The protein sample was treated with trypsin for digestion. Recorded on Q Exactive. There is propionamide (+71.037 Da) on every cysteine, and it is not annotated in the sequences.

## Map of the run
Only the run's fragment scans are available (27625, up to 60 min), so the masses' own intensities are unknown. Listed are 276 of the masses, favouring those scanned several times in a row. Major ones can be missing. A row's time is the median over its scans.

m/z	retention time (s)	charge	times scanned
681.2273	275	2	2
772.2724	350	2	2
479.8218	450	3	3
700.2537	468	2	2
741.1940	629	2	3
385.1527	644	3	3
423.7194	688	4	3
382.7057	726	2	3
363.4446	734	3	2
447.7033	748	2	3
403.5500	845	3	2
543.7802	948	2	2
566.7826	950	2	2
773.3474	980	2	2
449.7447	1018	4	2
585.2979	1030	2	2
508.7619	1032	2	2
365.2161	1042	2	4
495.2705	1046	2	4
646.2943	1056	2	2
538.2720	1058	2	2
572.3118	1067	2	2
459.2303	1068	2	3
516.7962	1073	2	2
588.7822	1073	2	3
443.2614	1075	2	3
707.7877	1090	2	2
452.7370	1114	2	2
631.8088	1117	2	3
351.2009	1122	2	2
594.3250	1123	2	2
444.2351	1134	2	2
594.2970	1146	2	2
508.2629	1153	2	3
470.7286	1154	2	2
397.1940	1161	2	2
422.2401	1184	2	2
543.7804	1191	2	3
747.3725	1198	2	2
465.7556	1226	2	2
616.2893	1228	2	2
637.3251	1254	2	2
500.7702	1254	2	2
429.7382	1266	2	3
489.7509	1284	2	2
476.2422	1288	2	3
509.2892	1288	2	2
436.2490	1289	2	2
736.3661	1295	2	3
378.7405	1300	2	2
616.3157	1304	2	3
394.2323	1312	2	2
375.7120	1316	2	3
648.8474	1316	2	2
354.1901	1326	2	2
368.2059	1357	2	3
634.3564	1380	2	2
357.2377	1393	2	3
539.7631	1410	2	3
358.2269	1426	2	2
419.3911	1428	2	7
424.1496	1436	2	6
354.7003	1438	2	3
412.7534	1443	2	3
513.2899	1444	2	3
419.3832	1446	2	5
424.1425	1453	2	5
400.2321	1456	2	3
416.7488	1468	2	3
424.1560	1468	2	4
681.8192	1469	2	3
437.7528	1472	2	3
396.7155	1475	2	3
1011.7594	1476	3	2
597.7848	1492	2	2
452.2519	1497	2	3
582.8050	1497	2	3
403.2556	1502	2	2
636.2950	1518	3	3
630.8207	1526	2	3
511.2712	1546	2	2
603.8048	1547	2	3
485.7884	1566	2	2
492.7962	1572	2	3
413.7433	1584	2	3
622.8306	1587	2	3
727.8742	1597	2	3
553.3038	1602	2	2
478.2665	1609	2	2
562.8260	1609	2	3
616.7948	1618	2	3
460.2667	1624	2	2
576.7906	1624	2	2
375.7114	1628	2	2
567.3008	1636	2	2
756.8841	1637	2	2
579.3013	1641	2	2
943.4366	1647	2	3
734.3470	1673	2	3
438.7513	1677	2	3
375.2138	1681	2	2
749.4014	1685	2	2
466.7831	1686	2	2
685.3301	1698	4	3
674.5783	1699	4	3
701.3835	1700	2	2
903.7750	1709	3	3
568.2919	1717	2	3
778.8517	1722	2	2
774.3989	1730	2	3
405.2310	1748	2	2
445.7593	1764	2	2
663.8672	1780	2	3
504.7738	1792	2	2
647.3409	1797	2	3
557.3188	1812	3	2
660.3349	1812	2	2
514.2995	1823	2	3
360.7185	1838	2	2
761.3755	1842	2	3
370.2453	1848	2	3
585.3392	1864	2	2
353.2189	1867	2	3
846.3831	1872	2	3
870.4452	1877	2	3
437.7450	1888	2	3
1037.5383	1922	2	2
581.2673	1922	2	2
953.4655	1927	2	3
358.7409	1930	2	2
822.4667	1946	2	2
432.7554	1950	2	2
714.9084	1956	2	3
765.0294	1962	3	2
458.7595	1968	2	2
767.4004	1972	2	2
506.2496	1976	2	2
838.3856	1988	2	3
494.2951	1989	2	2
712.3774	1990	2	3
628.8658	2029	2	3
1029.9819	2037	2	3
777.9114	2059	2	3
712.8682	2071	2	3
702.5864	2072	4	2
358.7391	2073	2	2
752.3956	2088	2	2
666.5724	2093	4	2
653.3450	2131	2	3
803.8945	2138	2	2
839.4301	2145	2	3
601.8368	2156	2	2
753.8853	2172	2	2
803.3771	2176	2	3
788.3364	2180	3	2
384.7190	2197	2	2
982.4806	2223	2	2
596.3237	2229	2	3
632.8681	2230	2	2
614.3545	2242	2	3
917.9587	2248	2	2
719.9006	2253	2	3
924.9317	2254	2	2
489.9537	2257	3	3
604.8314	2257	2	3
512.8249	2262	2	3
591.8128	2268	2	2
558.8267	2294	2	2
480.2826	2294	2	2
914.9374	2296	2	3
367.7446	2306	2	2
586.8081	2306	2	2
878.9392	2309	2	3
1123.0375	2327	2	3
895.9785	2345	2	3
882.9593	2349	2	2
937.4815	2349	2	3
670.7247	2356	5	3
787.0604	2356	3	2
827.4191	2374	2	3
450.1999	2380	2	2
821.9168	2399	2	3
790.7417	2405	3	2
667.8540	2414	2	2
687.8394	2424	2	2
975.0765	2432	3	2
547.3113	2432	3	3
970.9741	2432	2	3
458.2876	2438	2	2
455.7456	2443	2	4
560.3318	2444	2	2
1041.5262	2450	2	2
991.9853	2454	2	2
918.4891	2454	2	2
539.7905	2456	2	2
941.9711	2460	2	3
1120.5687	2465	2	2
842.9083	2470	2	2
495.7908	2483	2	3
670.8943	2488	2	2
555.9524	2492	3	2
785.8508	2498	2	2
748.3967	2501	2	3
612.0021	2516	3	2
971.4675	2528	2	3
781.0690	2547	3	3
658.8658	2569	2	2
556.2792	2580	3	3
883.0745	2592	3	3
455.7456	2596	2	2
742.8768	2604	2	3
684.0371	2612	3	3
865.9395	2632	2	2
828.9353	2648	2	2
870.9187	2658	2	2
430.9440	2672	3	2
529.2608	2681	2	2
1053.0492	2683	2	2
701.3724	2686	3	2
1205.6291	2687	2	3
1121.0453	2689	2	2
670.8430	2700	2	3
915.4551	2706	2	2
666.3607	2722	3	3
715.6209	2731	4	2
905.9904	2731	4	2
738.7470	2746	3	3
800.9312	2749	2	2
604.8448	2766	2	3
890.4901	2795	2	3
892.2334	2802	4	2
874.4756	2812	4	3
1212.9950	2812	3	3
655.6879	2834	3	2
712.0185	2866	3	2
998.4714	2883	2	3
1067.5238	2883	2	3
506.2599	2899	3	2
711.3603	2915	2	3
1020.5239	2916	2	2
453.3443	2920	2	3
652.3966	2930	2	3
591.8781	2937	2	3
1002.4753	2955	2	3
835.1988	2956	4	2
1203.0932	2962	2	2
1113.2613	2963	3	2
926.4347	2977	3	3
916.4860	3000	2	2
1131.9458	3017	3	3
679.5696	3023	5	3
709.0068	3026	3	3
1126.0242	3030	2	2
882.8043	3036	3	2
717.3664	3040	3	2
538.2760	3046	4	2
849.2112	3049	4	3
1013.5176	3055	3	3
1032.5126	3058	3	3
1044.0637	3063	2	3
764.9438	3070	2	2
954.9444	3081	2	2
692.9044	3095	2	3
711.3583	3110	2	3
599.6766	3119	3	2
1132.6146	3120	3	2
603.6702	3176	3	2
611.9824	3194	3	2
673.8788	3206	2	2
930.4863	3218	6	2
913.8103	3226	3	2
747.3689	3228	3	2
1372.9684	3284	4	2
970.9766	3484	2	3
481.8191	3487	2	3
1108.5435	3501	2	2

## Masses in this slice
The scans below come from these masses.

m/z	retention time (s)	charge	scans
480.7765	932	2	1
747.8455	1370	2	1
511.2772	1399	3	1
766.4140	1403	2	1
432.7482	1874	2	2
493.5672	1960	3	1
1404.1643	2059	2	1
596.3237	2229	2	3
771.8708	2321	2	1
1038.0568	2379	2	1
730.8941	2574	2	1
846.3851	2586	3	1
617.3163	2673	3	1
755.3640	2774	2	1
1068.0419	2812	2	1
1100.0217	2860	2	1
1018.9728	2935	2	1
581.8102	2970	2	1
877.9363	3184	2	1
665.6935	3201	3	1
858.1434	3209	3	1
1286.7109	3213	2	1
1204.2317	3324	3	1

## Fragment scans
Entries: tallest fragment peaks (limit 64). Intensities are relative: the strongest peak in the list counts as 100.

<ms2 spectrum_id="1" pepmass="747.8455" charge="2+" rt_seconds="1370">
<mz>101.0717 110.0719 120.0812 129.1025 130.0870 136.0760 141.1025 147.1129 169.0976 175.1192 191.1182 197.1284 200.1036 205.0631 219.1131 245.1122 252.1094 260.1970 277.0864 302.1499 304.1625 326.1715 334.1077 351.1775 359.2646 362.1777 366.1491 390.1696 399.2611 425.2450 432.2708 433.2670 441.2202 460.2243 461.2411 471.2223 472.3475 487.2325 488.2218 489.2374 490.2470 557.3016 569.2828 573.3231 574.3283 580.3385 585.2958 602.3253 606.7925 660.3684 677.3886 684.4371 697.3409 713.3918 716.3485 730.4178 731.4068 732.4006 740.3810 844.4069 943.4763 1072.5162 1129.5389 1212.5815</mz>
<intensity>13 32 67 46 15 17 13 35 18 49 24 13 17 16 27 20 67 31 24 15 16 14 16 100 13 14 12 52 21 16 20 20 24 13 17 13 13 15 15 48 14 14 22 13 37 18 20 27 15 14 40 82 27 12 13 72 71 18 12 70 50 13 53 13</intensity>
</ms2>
Fragment assignments: 175.1192 y1 +R, 304.1625 y2 +E, 441.2202 y3 +H, 569.2828 y4 +Q, 697.3409 y5 +Q, 844.4069 y6 +F, 943.4763 y7 +V, 1072.5162 y8 +E, 1129.5389 y9 +G, 219.1131 b2 +FA, 366.1491 b3 +M[Oxidation], 1212.5815 y10-CH4SO, 302.1499 b3-CH4SO, 191.1182 a2, 334.1077 M[Oxidation]GE internal, 101.0717 imm. Q, 110.0719 imm. H, 120.0812 imm. F
Top hit: FAM[Oxidation]GEVFQQHER
How sure: confident, 99%
Also possible: none close

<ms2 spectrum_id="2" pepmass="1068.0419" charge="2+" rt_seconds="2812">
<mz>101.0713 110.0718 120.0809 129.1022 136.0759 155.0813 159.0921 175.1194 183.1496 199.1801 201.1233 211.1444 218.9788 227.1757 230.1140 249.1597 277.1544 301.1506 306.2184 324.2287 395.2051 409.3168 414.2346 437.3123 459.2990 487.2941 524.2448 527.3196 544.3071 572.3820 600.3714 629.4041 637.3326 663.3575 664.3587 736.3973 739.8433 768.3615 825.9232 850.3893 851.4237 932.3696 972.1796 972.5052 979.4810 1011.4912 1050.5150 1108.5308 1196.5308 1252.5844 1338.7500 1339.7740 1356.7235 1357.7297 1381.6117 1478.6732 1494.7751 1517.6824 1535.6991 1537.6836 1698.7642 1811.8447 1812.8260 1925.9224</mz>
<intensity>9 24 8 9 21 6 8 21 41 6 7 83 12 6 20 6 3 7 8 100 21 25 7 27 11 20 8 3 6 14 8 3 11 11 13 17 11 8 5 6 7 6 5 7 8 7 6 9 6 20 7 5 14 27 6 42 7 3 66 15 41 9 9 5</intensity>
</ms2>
Fragment assignments: 175.1194 y1 +R, 395.2051 y3 +GY, 524.2448 y4 +E, 637.3326 y5 +L, 736.3973 y6 +V, 851.4237 y7 +D, 979.4810 y8 +Q, 1108.5308 y9 +E, 1252.5844 y11 +GS, 1381.6117 y12 +E, 1478.6732 y13 +P, 739.8433 y13++, 1535.6991 y14 +G, 768.3615 y14++, 1698.7642 y15 +Y, 1811.8447 y16 +L, 1011.4912 y18++ +PL, 211.1444 b2 +LP, 324.2287 b3 +L, 437.3123 b4 +L, 600.3714 b5 +Y, 1517.6824 y14-H2O, 306.2184 b3-H2O, 183.1496 a2, 409.3168 a4, 572.3820 a5, 155.0813 GP internal, 199.1801 LL-CO internal, 227.1757 LL internal, 249.1597 LY-CO internal, 277.1544 LY internal, 487.2941 PLLY internal, 101.0713 imm. Q, 136.0759 imm. Y
Top hit: LPLLYGPEGSEQDVLEGYR
How sure: confident, 99%
Also possible: none close

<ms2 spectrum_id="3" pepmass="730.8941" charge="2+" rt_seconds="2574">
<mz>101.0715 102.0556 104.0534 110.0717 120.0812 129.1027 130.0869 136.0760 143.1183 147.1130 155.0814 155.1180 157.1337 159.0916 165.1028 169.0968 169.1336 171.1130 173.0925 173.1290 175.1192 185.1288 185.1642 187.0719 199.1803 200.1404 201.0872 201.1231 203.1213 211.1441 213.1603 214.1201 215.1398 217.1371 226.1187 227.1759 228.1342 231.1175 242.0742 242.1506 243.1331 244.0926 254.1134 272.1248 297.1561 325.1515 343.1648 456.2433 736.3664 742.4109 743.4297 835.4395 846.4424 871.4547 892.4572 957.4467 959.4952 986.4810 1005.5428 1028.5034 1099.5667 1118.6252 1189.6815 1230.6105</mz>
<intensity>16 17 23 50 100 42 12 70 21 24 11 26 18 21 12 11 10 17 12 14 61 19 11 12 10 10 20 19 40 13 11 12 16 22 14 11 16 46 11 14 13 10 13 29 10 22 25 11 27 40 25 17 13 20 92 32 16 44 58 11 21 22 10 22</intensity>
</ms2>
Fragment assignments: 175.1192 y1 +R, 736.3664 y6, 835.4395 y7 +V, 892.4572 y8 +G, 1005.5428 y9 +L, 1118.6252 y10 +L, 201.0872 b2 +EA, 272.1248 b3 +A, 343.1648 b4 +A, 456.2433 b5 +L, 254.1134 b3-H2O, 325.1515 b4-H2O, 102.0556 a1, 173.0925 a2, 214.1201 AAA internal, 104.0534 imm. M
Top hit: EAAALLGVSEMTIR
How sure: confident, 99%
Also possible: none close

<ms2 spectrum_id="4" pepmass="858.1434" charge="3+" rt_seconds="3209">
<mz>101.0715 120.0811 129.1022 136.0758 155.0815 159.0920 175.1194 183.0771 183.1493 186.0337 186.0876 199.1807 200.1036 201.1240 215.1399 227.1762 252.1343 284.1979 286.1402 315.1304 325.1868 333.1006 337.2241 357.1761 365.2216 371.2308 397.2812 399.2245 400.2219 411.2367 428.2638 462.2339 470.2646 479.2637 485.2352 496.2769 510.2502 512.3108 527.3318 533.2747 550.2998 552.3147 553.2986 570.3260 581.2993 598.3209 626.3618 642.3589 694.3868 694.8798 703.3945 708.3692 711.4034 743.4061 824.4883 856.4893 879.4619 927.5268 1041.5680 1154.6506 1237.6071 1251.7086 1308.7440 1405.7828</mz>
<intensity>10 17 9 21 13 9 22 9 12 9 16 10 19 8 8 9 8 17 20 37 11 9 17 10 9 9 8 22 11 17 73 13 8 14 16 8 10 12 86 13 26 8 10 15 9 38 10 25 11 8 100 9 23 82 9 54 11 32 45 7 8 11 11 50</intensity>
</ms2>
Fragment assignments: 175.1194 y1 +R, 428.2638 y4 +PGV, 527.3318 y5 +V, 642.3589 y6 +D, 743.4061 y7 +T, 856.4893 y8 +I, 927.5268 y9 +A, 1041.5680 y10 +N, 1154.6506 y11 +L, 1251.7086 y12 +P, 626.3618 y12++, 1405.7828 y14 +PG, 703.3945 y14++, 200.1036 b2 +AQ, 315.1304 b3 +D, 485.2352 b5 +LG, 598.3209 b6 +I, 711.4034 b7 +I, 824.4883 b8 +I, 411.2367 y4-NH3, 694.8798 y14-NH3++, 183.0771 b2-NH3, 581.2993 b6-NH3, 570.3260 a6, 155.0815 PG internal, 186.0876 GQ internal, 199.1807 II-CO internal, 215.1399 IT internal, 227.1762 II internal, 252.1343 PGP internal, 284.1979 LGI internal, 286.1402 DLG internal, 325.1868 PLN internal, 357.1761 QDL internal, 365.2216 PGPL internal, 397.2812 LGII internal, 399.2245 DLGI internal, 400.2219 NAIT internal, 479.2637 PGPLN internal, 550.2998 PGPLNA internal, 101.0715 imm. Q
Top hit: AQDLGIIIGQGTPGPLNAITDVPGVR
How sure: confident, 99%
Also possible: none close

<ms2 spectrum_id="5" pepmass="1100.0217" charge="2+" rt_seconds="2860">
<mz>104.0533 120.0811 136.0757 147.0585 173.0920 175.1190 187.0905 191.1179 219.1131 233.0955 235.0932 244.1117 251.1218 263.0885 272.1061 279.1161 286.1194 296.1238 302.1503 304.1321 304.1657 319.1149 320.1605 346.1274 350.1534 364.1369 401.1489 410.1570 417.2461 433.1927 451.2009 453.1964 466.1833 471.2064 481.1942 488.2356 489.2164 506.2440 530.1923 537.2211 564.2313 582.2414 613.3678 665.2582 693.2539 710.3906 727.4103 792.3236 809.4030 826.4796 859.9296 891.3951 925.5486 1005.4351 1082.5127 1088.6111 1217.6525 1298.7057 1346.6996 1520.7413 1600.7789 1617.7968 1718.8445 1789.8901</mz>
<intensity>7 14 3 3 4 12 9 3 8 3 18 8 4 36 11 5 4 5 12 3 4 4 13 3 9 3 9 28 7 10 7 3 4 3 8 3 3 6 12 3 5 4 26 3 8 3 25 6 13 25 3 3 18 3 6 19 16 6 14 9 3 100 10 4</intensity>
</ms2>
Fragment assignments: 175.1190 y1 +R, 304.1657 y2 +E, 417.2461 y3 +L, 613.3678 y5 +PV, 727.4103 y6 +N, 826.4796 y7 +V, 925.5486 y8 +V, 1088.6111 y9 +Y, 1217.6525 y10 +E, 1346.6996 y11 +E, 1520.7413 y12 +C, 1617.7968 y13 +P, 809.4030 y13++, 1718.8445 y14 +T, 859.9296 y14++, 1789.8901 y15 +A, 263.0885 b2 +MM, 410.1570 b3 +F, 481.1942 b4 +A, 582.2414 b5 +T, 710.3906 y6-NH3, 1600.7789 y13-NH3, 564.2313 b5-H2O, 235.0932 a2, 453.1964 a4, 173.0920 AT internal, 191.1179 FA-CO internal, 219.1131 FA internal, 244.1117 PC-CO internal, 251.1218 MF-CO internal, 272.1061 PC internal, 279.1161 MF internal, 302.1503 FAT-H2O internal, 320.1605 FAT internal, 350.1534 MFA internal, 401.1489 PCE internal, 451.2009 MFAT internal, 530.1923 PCEE internal, 693.2539 PCEEY internal, 792.3236 PCEEYV internal, 104.0533 imm. M, 120.0811 imm. F, 136.0757 imm. Y
Top hit: MMFATPCEEYVVNPVLER
How sure: confident, 99%
Also possible: none close

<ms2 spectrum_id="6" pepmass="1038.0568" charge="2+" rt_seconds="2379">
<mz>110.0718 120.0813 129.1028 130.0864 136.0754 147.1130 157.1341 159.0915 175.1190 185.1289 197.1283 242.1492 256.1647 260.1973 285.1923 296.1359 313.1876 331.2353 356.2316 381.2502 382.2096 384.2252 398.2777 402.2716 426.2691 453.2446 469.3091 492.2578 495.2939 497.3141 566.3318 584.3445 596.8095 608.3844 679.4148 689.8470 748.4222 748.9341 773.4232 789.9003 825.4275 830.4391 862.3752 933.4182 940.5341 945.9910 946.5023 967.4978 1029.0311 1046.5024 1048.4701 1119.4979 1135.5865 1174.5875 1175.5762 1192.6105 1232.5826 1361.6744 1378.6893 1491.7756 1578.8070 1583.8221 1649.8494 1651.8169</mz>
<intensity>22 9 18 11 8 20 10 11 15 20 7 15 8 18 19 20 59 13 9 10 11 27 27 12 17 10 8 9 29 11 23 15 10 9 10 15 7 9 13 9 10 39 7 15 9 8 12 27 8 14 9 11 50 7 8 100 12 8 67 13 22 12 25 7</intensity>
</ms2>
Fragment assignments: 147.1130 y1 +K, 260.1973 y2 +L, 331.2353 y3 +A, 402.2716 y4 +A, 773.4232 y8, 830.4391 y9 +G, 967.4978 y10 +H, 1135.5865 y12 +PA, 1192.6105 y13 +G, 596.8095 y13++, 1378.6893 y14 +W, 689.8470 y14++, 1491.7756 y15 +L, 1578.8070 y16 +S, 789.9003 y16++, 1649.8494 y17 +A, 825.4275 y17++, 945.9910 y20++ +AGI, 185.1289 b2 +IA, 256.1647 b3 +A, 313.1876 b4 +G, 426.2691 b5 +I, 497.3141 b6 +A, 584.3445 b7 +S, 940.5341 b10 +LWG, 129.1028 y1-H2O, 130.0864 y1-NH3, 1174.5875 y13-H2O, 1175.5762 y13-NH3, 1361.6744 y14-NH3, 566.3318 b7-H2O, 679.4148 b8-H2O, 157.1341 a2, 285.1923 a4, 398.2777 a5, 242.1492 AGI internal, 110.0718 imm. H, 159.0915 imm. W
Top hit: IAAGIASLWGPAHGGANEAALK
How sure: confident, 99%
Also possible: none close

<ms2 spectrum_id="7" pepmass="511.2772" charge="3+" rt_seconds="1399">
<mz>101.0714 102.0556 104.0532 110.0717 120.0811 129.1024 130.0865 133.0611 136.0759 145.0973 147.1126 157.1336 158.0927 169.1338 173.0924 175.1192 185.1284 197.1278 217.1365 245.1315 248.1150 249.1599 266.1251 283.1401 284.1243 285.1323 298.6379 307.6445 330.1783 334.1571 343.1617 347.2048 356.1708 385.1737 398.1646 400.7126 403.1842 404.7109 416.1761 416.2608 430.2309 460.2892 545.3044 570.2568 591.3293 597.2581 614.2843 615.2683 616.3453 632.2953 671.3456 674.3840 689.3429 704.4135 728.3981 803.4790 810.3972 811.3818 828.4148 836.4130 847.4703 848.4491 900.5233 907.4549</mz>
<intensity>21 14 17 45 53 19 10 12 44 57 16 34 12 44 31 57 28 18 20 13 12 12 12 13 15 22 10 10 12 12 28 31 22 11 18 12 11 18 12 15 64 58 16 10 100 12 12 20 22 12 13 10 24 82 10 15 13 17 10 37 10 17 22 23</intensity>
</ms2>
Fragment assignments: 175.1192 y1 +R, 347.2048 y3 +TA, 460.2892 y4 +L, 591.3293 y5 +M, 704.4135 y6 +I, 803.4790 y7 +V, 266.1251 b2 +QH, 403.1842 b3 +H, 632.2953 b5 +QT, 828.4148 b7 +PV, 158.0927 y1-NH3, 330.1783 y3-NH3, 248.1150 b2-H2O, 385.1737 b3-H2O, 614.2843 b5-H2O, 615.2683 b5-NH3, 307.6445 b5-H2O++, 356.1708 b6-H2O++, 810.3972 b7-H2O, 811.3818 b7-NH3, 101.0714 a1, 145.0973 TA-CO internal, 169.1338 PV-CO internal, 173.0924 TA internal, 197.1278 PV internal, 217.1365 IM-CO internal, 245.1315 IM internal, 104.0532 imm. M, 110.0717 imm. H
Top hit: QHHQTPVIMLTAR
How sure: confident, 99%
Also possible: none close

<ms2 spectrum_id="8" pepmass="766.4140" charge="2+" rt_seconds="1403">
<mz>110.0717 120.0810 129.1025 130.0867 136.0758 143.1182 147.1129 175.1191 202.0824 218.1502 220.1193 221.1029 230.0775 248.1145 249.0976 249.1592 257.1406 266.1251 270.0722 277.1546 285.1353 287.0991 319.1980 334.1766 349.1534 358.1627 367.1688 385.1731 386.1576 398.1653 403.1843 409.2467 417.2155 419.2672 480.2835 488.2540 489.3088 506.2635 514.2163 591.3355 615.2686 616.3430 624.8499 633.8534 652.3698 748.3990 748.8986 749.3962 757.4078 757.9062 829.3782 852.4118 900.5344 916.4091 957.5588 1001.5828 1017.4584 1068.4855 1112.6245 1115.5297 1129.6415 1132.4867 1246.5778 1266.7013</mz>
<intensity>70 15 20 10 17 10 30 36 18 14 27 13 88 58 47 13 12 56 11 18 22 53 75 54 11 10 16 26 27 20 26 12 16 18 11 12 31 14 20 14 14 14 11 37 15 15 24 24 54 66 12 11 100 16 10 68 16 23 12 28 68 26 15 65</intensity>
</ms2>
The same neutral mass as scan 7, in a different charge state and at about the same time. The peaks in common include scan 7's b2, b3 and y1.
Fragment assignments: 175.1191 y1 +R, 900.5344 y8, 1001.5828 y9 +T, 1129.6415 y10 +Q, 1266.7013 y11 +H, 633.8534 y11++, 266.1251 b2 +QH, 403.1843 b3 +H, 1112.6245 y10-NH3, 624.8499 y11-H2O++, 248.1145 b2-H2O, 249.0976 b2-NH3, 385.1731 b3-H2O, 386.1576 b3-NH3, 514.2163 b4-NH3, 615.2686 b5-NH3, 757.4078 p-H2O++, 757.9062 p-NH3++, 417.2155 MLTA internal, 110.0717 imm. H
Top hit: QHHQTPVIMLTAR
How sure: confident, 99%
Also possible: none close
Probably mixed in: NDGLDTSSM[Oxidation]DAYVK, 2+, precursor 766.33. Ions: 147.1129 y1, 230.0775 b2, 287.0991 b3, 409.2467 y3, 480.2835 y4, 829.3782 y7, 916.4091 y8, 1017.4584 y9, 1132.4867 y10

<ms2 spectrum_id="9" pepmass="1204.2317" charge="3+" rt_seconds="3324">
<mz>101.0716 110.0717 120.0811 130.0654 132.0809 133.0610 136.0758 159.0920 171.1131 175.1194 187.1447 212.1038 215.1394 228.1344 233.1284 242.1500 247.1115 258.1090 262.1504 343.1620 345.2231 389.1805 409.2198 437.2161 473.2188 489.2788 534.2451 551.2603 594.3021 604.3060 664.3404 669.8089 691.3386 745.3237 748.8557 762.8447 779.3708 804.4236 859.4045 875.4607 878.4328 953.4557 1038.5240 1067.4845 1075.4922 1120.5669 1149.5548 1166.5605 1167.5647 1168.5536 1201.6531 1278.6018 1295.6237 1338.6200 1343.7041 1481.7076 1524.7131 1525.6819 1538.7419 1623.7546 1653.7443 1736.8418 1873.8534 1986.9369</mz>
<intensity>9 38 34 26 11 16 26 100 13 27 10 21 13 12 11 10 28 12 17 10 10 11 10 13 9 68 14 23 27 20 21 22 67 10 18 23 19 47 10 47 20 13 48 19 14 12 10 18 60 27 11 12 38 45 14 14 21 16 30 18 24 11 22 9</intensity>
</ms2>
Fragment assignments: 175.1194 y1 +R, 345.2231 y3 +GL, 489.2788 y5 +GS, 604.3060 y6 +D, 804.4236 y8 +LS, 875.4607 y9 +A, 1038.5240 y10 +Y, 1167.5647 y11 +E, 1295.6237 y12 +Q, 1481.7076 y13 +W, 1538.7419 y14 +G, 1653.7443 y15 +D, 1873.8534 y17 +GY, 1986.9369 y18 +L, 171.1131 b2 +VA, 242.1500 b3 +A, 594.3021 b6 +SQH, 953.4557 b9 +PDF, 1067.4845 b10 +N, 534.2451 b10++, 1166.5605 b11 +V, 1338.6200 b13 +GD, 669.8089 b13++, 762.8447 b14++ +W, 1623.7546 b15 +V, 1736.8418 b16 +L, 1278.6018 y12-NH3, 258.1090 QE internal, 101.0716 imm. Q, 110.0717 imm. H, 120.0811 imm. F, 136.0758 imm. Y, 159.0920 imm. W
Top hit: VAASQHPDFNVGDWVLGYDGWQEYALSDGSGLR picked at isotope +1
How sure: confident, 99%
Also possible: none close

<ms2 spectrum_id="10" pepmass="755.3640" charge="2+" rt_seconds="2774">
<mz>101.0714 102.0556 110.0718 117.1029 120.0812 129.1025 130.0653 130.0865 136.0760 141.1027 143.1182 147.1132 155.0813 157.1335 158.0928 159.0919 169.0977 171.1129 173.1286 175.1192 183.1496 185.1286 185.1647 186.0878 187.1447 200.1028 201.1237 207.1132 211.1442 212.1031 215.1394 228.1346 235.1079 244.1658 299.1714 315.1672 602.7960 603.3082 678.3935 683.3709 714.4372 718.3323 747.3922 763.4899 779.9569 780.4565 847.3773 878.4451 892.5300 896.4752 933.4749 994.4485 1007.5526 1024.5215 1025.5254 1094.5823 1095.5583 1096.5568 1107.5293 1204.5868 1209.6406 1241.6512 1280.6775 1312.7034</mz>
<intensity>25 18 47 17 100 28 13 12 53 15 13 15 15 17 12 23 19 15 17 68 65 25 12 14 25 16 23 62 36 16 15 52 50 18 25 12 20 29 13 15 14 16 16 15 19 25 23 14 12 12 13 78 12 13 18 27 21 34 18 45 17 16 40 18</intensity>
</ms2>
Fragment assignments: 175.1192 y1 +R, 603.3082 y5, 718.3323 y6 +D, 847.3773 y7 +E, 994.4485 y8 +F, 1107.5293 y9 +I, 1204.5868 y10 +P, 602.7960 y10++, 235.1079 b2 +SF, 158.0928 y1-NH3, 207.1132 a2, 102.0556 imm. E, 120.0812 imm. F
Top hit: SFAPIFEDVAEER
How sure: confident, 99%
Also possible: none close

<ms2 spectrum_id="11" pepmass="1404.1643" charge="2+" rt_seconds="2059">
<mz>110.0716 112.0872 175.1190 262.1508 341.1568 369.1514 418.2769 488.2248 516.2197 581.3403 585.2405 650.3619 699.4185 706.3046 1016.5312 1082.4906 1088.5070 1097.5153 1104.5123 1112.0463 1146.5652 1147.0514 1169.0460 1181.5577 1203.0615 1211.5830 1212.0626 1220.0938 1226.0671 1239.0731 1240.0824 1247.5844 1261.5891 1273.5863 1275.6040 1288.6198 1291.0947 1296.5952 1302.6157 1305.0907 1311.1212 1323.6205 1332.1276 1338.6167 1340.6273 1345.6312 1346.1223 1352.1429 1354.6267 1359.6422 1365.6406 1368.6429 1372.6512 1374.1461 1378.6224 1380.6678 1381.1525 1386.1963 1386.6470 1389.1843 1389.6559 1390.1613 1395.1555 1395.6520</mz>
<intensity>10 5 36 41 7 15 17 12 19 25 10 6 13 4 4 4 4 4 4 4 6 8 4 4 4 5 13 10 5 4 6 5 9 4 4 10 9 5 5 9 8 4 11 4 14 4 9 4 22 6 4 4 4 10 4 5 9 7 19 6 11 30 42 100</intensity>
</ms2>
Fragment assignments: none
Top hit: not identified

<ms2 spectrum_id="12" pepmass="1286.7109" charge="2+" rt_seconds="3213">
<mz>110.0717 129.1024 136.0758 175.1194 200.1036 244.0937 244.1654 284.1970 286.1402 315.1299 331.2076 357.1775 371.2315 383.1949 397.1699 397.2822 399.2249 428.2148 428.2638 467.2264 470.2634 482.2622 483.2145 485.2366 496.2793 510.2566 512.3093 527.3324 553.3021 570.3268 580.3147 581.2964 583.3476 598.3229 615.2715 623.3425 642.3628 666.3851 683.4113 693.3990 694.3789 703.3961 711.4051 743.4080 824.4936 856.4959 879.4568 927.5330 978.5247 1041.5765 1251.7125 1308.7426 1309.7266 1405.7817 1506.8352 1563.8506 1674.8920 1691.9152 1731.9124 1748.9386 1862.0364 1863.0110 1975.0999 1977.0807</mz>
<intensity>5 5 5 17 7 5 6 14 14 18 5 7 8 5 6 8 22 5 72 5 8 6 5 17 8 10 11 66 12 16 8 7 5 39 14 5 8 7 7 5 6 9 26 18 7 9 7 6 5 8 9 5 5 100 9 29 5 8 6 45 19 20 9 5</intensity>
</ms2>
Same neutral mass as scan 4, in a different charge state and at about the same time. The peaks in common include that scan's y6, y7, y8, y9, y10, y12, y14 and y14++.
Fragment assignments: 175.1194 y1 +R, 331.2076 y3 +GV, 428.2638 y4 +P, 527.3324 y5 +V, 642.3628 y6 +D, 743.4080 y7 +T, 856.4959 y8 +I, 927.5330 y9 +A, 1041.5765 y10 +N, 1251.7125 y12 +PL, 1308.7426 y13 +G, 1405.7817 y14 +P, 703.3961 y14++, 1506.8352 y15 +T, 1563.8506 y16 +G, 1691.9152 y17 +Q, 1748.9386 y18 +G, 1862.0364 y19 +I, 1975.0999 y20 +I, 200.1036 b2 +AQ, 315.1299 b3 +D, 428.2148 b4 +L, 485.2366 b5 +G, 598.3229 b6 +I, 711.4051 b7 +I, 824.4936 b8 +I, 1674.8920 y17-NH3, 1731.9124 y18-NH3, 467.2264 b5-H2O, 580.3147 b6-H2O, 581.2964 b6-NH3, 693.3990 b7-H2O, 694.3789 b7-NH3, 570.3268 a6, 683.4113 a7, 244.0937 QD internal, 284.1970 LGI internal, 286.1402 DLG internal, 357.1775 QDL internal, 397.2822 LGII internal, 399.2249 DLGI internal
Top hit: AQDLGIIIGQGTPGPLNAITDVPGVR
How sure: confident, 99%
Also possible: none close

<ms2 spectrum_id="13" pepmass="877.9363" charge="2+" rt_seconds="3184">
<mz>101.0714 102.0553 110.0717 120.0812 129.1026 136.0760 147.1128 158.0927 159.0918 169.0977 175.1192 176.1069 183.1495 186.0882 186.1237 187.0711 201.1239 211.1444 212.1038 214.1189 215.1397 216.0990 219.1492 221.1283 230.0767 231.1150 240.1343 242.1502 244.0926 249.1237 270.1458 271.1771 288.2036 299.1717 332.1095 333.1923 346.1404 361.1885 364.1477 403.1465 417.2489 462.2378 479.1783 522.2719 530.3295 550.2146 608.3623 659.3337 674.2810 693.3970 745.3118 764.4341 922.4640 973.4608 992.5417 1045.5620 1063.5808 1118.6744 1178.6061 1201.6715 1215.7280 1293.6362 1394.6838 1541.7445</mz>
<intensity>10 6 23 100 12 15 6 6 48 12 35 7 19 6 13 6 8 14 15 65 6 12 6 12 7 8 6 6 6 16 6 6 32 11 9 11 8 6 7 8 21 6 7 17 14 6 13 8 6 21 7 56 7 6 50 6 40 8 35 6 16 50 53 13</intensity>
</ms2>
Fragment assignments: 175.1192 y1 +R, 288.2036 y2 +L, 417.2489 y3 +E, 530.3295 y4 +I, 693.3970 y5 +Y, 764.4341 y6 +A, 992.5417 y8 +ID, 1063.5808 y9 +A, 1178.6061 y10 +D, 1293.6362 y11 +D, 1394.6838 y12 +T, 1541.7445 y13 +F, 214.1189 b3 +GGV, 361.1885 b4 +F, 462.2378 b5 +T, 158.0927 y1-NH3, 271.1771 y2-NH3, 1045.5620 y9-H2O, 674.2810 b7-H2O, 745.3118 b8-H2O, 186.1237 a3, 333.1923 a4, 187.0711 DA internal, 221.1283 FT-CO internal, 231.1150 FT-H2O internal, 249.1237 FT internal, 332.1095 TDD internal, 403.1465 TDDA internal, 479.1783 FTDD internal, 102.0553 imm. E, 120.0812 imm. F, 136.0760 imm. Y
Top hit: GGVFTDDAIDAYIELR
How sure: confident, 99%
Also possible: none close

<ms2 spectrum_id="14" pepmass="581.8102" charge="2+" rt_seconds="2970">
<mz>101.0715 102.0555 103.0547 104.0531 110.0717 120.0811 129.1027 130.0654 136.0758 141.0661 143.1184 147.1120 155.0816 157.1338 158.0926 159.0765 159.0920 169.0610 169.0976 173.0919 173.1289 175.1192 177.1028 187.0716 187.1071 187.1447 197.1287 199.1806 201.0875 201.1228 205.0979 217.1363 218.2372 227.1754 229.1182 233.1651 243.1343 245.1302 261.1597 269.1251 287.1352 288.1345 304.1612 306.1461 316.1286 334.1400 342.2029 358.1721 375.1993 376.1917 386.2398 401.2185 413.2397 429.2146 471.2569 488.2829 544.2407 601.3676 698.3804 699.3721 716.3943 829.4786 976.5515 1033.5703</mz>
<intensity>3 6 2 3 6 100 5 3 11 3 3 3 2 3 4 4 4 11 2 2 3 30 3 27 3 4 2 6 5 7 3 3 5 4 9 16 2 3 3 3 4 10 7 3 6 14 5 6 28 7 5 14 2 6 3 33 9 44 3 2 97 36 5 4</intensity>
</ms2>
Fragment assignments: 175.1192 y1 +R, 304.1612 y2 +E, 375.1993 y3 +A, 488.2829 y4 +L, 601.3676 y5 +L, 716.3943 y6 +D, 829.4786 y7 +I, 976.5515 y8 +F, 1033.5703 y9 +G, 187.0716 b2 +EG, 334.1400 b3 +F, 158.0926 y1-NH3, 287.1352 y2-NH3, 358.1721 y3-NH3, 471.2569 y4-NH3, 698.3804 y6-H2O, 699.3721 y6-NH3, 169.0610 b2-H2O, 316.1286 b3-H2O, 429.2146 b4-H2O, 544.2407 b5-H2O, 102.0555 a1, 159.0765 a2, 306.1461 a3, 173.0919 AE-CO internal, 177.1028 GF-CO internal, 199.1806 LL-CO internal, 201.0875 AE internal, 201.1228 ID-CO internal, 205.0979 GF internal, 227.1754 LL internal, 229.1182 ID internal, 233.1651 FI-CO internal, 261.1597 FI internal, 342.2029 IDL internal, 413.2397 DLLA internal, 120.0811 imm. F
Top hit: EGFIDLLAER
How sure: confident, 99%
Also possible: none close

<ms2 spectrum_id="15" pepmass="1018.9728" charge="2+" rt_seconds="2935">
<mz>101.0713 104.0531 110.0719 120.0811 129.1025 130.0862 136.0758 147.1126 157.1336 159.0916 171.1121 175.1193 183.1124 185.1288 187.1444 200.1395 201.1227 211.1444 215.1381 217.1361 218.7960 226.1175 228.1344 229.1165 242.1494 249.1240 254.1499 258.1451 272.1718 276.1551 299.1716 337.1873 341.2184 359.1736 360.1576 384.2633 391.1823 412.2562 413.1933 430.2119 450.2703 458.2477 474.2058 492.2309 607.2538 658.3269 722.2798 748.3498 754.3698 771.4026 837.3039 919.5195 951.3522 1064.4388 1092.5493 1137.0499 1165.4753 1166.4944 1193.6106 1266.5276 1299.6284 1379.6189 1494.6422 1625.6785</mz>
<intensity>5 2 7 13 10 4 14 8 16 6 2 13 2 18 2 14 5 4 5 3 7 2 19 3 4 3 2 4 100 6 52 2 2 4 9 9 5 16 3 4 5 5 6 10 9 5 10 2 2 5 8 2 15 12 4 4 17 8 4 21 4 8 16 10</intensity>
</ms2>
Fragment assignments: 147.1126 y1 +K, 276.1551 y2 +E, 391.1823 y3 +D, 492.2309 y4 +T, 607.2538 y5 +D, 722.2798 y6 +D, 837.3039 y7 +D, 951.3522 y8 +N, 1064.4388 y9 +L, 1165.4753 y10 +T, 1266.5276 y11 +T, 1379.6189 y12 +L, 1494.6422 y13 +D, 1625.6785 y14 +M, 185.1288 b2 +AL, 299.1716 b3 +N, 412.2562 b4 +L, 658.3269 b6 +MD, 771.4026 b7 +L, 129.1025 y1-H2O, 130.0862 y1-NH3, 258.1451 y2-H2O, 754.3698 b7-NH3, 157.1336 a2, 384.2633 a4, 187.1444 LT-CO internal, 200.1395 LN-CO internal, 201.1227 DL-CO internal, 215.1381 LT internal, 228.1344 LN internal, 229.1165 DL internal, 341.2184 LNL internal, 359.1736 NLM internal, 360.1576 LMD internal, 104.0531 imm. M
Top hit: ALNLMDLTTLNDDDTDEK
How sure: confident, 99%
Also possible: none close

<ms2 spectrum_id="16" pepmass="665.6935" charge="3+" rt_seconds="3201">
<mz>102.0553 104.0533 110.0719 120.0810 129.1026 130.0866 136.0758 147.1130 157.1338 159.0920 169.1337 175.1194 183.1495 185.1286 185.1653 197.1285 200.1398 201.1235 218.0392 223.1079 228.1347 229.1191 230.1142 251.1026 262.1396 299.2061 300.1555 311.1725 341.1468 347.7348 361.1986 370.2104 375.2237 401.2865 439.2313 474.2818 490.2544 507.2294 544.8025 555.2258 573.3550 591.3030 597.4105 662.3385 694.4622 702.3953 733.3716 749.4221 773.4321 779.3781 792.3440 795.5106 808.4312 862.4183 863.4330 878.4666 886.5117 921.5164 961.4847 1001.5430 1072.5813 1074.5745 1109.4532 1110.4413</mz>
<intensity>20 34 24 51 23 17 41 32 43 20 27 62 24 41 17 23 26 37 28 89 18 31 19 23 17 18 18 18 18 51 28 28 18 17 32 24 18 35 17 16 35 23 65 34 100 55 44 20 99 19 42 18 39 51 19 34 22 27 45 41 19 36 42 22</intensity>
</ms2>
Fragment assignments: 147.1130 y1 +K, 262.1396 y2 +D, 375.2237 y3 +I, 490.2544 y4 +D, 591.3030 y5 +T, 662.3385 y6 +A, 733.3716 y7 +A, 862.4183 y8 +E, 961.4847 y9 +V, 1074.5745 y10 +L, 185.1286 b2 +AL, 370.2104 b4 +GQ, 808.4312 b8, 921.5164 b9 +I, 129.1026 y1-H2O, 130.0866 y1-NH3, 157.1338 a2, 300.1555 VEA internal, 311.1725 PVN internal, 439.2313 QPVN internal, 102.0553 imm. E
Top hit: ALGQPVNQILVEAATDIDK
How sure: fairly confident, 90%
Also possible: none close

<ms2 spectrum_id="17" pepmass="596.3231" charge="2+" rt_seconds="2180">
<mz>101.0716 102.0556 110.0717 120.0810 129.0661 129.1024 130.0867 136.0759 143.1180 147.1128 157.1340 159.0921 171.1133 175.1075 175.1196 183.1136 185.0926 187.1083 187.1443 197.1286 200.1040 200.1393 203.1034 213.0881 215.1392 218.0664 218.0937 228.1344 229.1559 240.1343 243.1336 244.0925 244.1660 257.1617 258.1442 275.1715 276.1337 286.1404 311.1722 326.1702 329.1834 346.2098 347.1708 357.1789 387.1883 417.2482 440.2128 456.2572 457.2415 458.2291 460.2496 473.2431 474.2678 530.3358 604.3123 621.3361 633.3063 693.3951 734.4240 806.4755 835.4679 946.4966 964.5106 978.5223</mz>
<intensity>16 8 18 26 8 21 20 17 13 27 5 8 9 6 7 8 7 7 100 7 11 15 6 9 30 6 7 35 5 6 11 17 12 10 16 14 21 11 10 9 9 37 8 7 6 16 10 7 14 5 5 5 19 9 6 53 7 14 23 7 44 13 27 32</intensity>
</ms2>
Fragment assignments: 147.1128 y1 +K, 275.1715 y2 +Q, 346.2098 y3 +A, 474.2678 y4 +Q, 621.3361 y5 +F, 311.1722 y5++, 734.4240 y6 +I, 835.4679 y7 +T, 964.5106 y8 +E, 228.1344 b3 +GGI, 357.1789 b4 +E, 458.2291 b5 +T, 129.1024 y1-H2O, 130.0867 y1-NH3, 257.1617 y2-H2O, 258.1442 y2-NH3, 329.1834 y3-NH3, 456.2572 y4-H2O, 457.2415 y4-NH3, 604.3123 y5-NH3, 946.4966 y8-H2O, 440.2128 b5-H2O, 200.1393 a3, 143.1180 GI-CO internal, 171.1133 GI internal, 200.1040 QA internal, 243.1336 IE internal, 276.1337 FQ internal, 347.1708 FQA internal, 101.0716 imm. Q, 102.0556 imm. E, 120.0810 imm. F
Top hit: GGIETIFQAQK
How sure: confident, 99%
Also possible: none close
Probably mixed in: TLGDIYLGNVK, 2+, precursor 596.83. Ions: 215.1392 b2, 387.1883 b4, 417.2482 y4, 693.3951 y6, 806.4755 y7, 978.5223 y9

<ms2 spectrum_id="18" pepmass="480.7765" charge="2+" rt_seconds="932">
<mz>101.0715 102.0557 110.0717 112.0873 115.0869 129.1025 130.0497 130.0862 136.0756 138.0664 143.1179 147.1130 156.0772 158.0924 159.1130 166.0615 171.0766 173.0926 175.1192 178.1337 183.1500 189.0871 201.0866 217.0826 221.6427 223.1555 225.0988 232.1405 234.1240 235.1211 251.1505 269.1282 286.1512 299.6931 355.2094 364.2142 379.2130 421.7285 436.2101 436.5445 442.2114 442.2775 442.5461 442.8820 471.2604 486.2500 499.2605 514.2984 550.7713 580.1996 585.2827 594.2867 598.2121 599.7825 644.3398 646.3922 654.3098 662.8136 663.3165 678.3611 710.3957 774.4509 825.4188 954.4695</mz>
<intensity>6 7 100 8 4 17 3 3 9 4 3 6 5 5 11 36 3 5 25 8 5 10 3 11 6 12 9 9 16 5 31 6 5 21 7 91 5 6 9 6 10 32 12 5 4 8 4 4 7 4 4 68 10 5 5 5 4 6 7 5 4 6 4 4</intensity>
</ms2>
Fragment assignments: none
Top hit: no confident match

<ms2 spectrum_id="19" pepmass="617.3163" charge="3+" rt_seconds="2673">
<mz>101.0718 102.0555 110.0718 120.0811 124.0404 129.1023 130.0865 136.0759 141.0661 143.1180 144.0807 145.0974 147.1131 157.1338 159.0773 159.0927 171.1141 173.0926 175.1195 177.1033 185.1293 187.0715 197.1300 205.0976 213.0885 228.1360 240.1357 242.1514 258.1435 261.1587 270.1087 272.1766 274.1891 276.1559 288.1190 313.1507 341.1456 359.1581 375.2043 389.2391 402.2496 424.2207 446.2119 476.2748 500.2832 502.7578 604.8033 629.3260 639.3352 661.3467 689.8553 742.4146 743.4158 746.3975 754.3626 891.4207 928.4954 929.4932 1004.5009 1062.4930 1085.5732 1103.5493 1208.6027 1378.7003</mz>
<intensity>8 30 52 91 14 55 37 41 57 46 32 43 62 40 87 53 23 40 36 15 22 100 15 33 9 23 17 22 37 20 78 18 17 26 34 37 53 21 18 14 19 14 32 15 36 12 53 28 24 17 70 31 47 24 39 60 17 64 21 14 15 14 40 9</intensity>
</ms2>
Fragment assignments: 147.1131 y1 +K, 276.1559 y2 +E, 389.2391 y3 +L, 476.2748 y4 +S, 639.3352 y5 +Y, 754.3626 y6 +D, 891.4207 y7 +H, 446.2119 y7++, 1004.5009 y8 +L, 502.7578 y8++, 1208.6027 y10 +GF, 604.8033 y10++, 661.3467 y11++ +I, 1378.7003 y12 +G, 689.8553 y12++, 746.3975 y13++ +I, 187.0715 b2 +GE, 288.1190 b3 +T, 359.1581 b4 +A, 129.1023 y1-H2O, 130.0865 y1-NH3, 258.1435 y2-H2O, 270.1087 b3-H2O, 341.1456 b4-H2O, 159.0773 a2, 143.1180 IG-CO internal, 145.0974 TA-CO internal, 157.1338 AI-CO internal, 171.1141 IG internal, 173.0926 TA internal, 185.1293 AI internal, 228.1360 GIG internal, 242.1514 AIG internal, 261.1587 FL internal, 375.2043 GIGF internal, 102.0555 imm. E, 110.0718 imm. H, 120.0811 imm. F, 136.0759 imm. Y
Top hit: GETAIGIGFLHDYSLEK
How sure: confident, 99%
Also possible: none close
Probably mixed in: FGVWLEPEVR, 2+, precursor 616.33. Ions: 175.1195 y1, 205.0976 b2, 274.1891 y2, 500.2832 y4, 629.3260 y5, 742.4146 y6, 928.4954 y7

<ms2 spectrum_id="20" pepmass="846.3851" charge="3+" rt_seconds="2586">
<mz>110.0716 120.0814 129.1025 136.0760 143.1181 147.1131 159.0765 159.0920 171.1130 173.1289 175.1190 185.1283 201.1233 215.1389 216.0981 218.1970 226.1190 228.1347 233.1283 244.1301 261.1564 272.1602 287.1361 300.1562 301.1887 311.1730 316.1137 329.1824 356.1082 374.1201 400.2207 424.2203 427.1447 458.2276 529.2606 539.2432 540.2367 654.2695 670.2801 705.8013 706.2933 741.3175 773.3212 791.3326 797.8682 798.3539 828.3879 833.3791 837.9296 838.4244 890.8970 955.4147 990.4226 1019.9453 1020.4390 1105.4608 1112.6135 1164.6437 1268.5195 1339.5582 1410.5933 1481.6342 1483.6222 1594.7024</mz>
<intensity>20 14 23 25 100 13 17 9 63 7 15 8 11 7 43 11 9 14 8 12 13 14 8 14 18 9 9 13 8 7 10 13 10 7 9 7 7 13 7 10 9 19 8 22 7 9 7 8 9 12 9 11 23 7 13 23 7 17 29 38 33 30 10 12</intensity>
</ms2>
Fragment assignments: 147.1131 y1 +K, 261.1564 y2 +N, 424.2203 y3 +Y, 539.2432 y4 +D, 654.2695 y5 +D, 791.3326 y6 +H, 990.4226 y8 +AQ, 1105.4608 y9 +D, 1268.5195 y10 +Y, 1339.5582 y11 +A, 670.2801 y11++, 1410.5933 y12 +A, 705.8013 y12++, 1481.6342 y13 +A, 741.3175 y13++, 1594.7024 y14 +L, 797.8682 y14++, 833.3791 y15++ +A, 890.8970 y16++ +D, 955.4147 y17++ +E, 1019.9453 y18++ +E, 171.1130 b2 +AV, 272.1602 b3 +T, 329.1824 b4 +G, 129.1025 y1-H2O, 244.1301 y2-NH3, 773.3212 y6-H2O, 311.1730 b4-H2O, 143.1181 a2, 301.1887 a4, 159.0765 TG internal, 173.1289 VT-CO internal, 185.1283 AL internal, 201.1233 VT internal, 216.0981 TGG internal, 228.1347 GGL internal, 300.1562 GLE internal, 316.1137 EDA internal, 356.1082 EED-H2O internal, 374.1201 EED internal, 110.0716 imm. H, 136.0760 imm. Y, 1020.4390 y18++ isotope
Top hit: AVTGGLEEDALAAAYDAQHDDYNK
How sure: confident, 99%
Also possible: none close

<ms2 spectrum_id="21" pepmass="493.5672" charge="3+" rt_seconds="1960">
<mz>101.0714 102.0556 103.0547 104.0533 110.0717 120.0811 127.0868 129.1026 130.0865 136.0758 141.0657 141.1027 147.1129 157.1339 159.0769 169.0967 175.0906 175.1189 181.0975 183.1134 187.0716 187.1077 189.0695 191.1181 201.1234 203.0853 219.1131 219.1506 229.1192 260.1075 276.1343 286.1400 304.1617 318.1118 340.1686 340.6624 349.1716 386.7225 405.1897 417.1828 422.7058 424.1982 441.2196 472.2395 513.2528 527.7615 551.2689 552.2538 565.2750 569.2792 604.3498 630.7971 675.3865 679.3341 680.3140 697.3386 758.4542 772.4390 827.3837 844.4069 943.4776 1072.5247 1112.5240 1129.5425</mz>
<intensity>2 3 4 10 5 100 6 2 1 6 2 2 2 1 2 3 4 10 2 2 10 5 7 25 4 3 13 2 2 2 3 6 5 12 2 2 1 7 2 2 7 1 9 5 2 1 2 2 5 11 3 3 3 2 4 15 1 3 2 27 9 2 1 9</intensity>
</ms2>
Compared with scan 1, this peptide measures about 16.00 Da lighter. Recurring here: scan 1's y2, y3, y4, y5, y6, y7, y8 and y9.
Fragment assignments: 175.1189 y1 +R, 304.1617 y2 +E, 441.2196 y3 +H, 569.2792 y4 +Q, 697.3386 y5 +Q, 349.1716 y5++, 844.4069 y6 +F, 422.7058 y6++, 943.4776 y7 +V, 472.2395 y7++, 1072.5247 y8 +E, 1129.5425 y9 +G, 565.2750 y9++, 630.7971 y10++ +M, 219.1131 b2 +FA, 424.1982 y3-NH3, 551.2689 y4-H2O, 552.2538 y4-NH3, 276.1343 y4-H2O++, 679.3341 y5-H2O, 680.3140 y5-NH3, 340.1686 y5-H2O++, 340.6624 y5-NH3++, 827.3837 y6-NH3, 527.7615 y8-H2O++, 1112.5240 y9-NH3, 191.1181 a2, 159.0769 GE-CO internal, 175.0906 AM-CO internal, 187.0716 GE internal, 189.0695 MG internal, 201.1234 EV-CO internal, 203.0853 AM internal, 229.1192 EV internal, 260.1075 AMG internal, 286.1400 GEV internal, 318.1118 MGE internal, 417.1828 MGEV internal, 101.0714 imm. Q, 102.0556 imm. E, 104.0533 imm. M, 110.0717 imm. H, 120.0811 imm. F
Top hit: FAMGEVFQQHER
How sure: confident, 99%
Also possible: none close

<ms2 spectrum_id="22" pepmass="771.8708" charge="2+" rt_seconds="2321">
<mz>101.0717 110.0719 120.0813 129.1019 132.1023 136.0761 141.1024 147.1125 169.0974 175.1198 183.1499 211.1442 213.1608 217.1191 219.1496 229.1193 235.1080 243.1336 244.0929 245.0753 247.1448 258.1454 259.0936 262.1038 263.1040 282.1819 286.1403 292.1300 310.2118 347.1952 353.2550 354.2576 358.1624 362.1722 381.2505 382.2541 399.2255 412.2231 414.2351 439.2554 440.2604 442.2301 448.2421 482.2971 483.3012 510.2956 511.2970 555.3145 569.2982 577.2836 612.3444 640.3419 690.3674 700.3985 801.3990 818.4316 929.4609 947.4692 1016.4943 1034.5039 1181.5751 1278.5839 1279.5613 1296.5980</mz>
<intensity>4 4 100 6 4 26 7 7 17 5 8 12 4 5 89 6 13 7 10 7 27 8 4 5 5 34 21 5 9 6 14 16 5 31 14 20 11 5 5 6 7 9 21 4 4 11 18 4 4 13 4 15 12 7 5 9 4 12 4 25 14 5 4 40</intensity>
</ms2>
Fragment assignments: 147.1125 y1 +K, 347.1952 y3 +AE, 448.2421 y4 +T, 577.2836 y5 +E, 690.3674 y6 +L, 818.4316 y7 +Q, 947.4692 y8 +E, 1034.5039 y9 +S, 1181.5751 y10 +F, 1296.5980 y11 +D, 247.1448 b2 +FV, 362.1722 b3 +D, 129.1019 y1-H2O, 258.1454 y2-H2O, 801.3990 y7-NH3, 929.4609 y8-H2O, 1016.4943 y9-H2O, 1278.5839 y11-H2O, 1279.5613 y11-NH3, 219.1496 a2, 235.1080 FS internal, 243.1336 LE internal, 263.1040 DF internal, 101.0717 imm. Q, 120.0813 imm. F
Top hit: FVDFSEQLETAEK
How sure: confident, 99%
Also possible: none close

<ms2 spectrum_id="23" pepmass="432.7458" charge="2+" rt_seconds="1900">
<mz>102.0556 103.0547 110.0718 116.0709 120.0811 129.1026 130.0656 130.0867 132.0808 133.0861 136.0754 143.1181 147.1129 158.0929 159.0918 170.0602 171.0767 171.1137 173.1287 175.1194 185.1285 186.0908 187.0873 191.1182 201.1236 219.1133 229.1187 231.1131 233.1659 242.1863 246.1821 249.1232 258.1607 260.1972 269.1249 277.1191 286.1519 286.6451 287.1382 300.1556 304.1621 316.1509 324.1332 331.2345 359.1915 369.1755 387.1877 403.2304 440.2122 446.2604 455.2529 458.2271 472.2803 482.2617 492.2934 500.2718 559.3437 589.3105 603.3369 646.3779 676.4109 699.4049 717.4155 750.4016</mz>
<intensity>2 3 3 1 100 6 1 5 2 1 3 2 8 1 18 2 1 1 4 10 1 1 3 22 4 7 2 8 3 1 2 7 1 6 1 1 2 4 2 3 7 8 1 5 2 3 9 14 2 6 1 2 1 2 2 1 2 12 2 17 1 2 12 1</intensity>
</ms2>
Fragment assignments: 147.1129 y1 +K, 260.1972 y2 +L, 331.2345 y3 +A, 446.2604 y4 +D, 559.3437 y5 +L, 646.3779 y6 +S, 717.4155 y7 +A, 219.1133 b2 +FA, 129.1026 y1-H2O, 130.0867 y1-NH3, 242.1863 y2-H2O, 699.4049 y7-H2O, 191.1182 a2, 173.1287 SL-CO internal, 185.1285 AL internal, 201.1236 SL internal, 229.1187 LD internal, 300.1556 LDA internal, 316.1509 SLD internal, 387.1877 ASLD internal, 120.0811 imm. F
Top hit: FASLDALK
How sure: confident, 99%
Also possible: none close

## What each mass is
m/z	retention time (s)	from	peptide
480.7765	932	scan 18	unknown
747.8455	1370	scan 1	FAM[Oxidation]GEVFQQHER
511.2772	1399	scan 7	QHHQTPVIMLTAR
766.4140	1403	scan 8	QHHQTPVIMLTAR
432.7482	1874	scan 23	FASLDALK
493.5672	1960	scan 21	FAMGEVFQQHER
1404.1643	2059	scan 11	unknown
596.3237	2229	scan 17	GGIETIFQAQK
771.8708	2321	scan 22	FVDFSEQLETAEK
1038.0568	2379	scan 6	IAAGIASLWGPAHGGANEAALK
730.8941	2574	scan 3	EAAALLGVSEMTIR
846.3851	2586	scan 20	AVTGGLEEDALAAAYDAQHDDYNK
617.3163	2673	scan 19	GETAIGIGFLHDYSLEK
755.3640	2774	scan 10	SFAPIFEDVAEER
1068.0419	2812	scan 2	LPLLYGPEGSEQDVLEGYR
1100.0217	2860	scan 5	MMFATPCEEYVVNPVLER
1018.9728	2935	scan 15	ALNLMDLTTLNDDDTDEK
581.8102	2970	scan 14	EGFIDLLAER
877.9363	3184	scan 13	GGVFTDDAIDAYIELR
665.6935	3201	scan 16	ALGQPVNQILVEAATDIDK
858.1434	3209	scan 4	AQDLGIIIGQGTPGPLNAITDVPGVR
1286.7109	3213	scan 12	AQDLGIIIGQGTPGPLNAITDVPGVR
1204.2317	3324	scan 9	VAASQHPDFNVGDWVLGYDGWQEYALSDGSGLR picked at isotope +1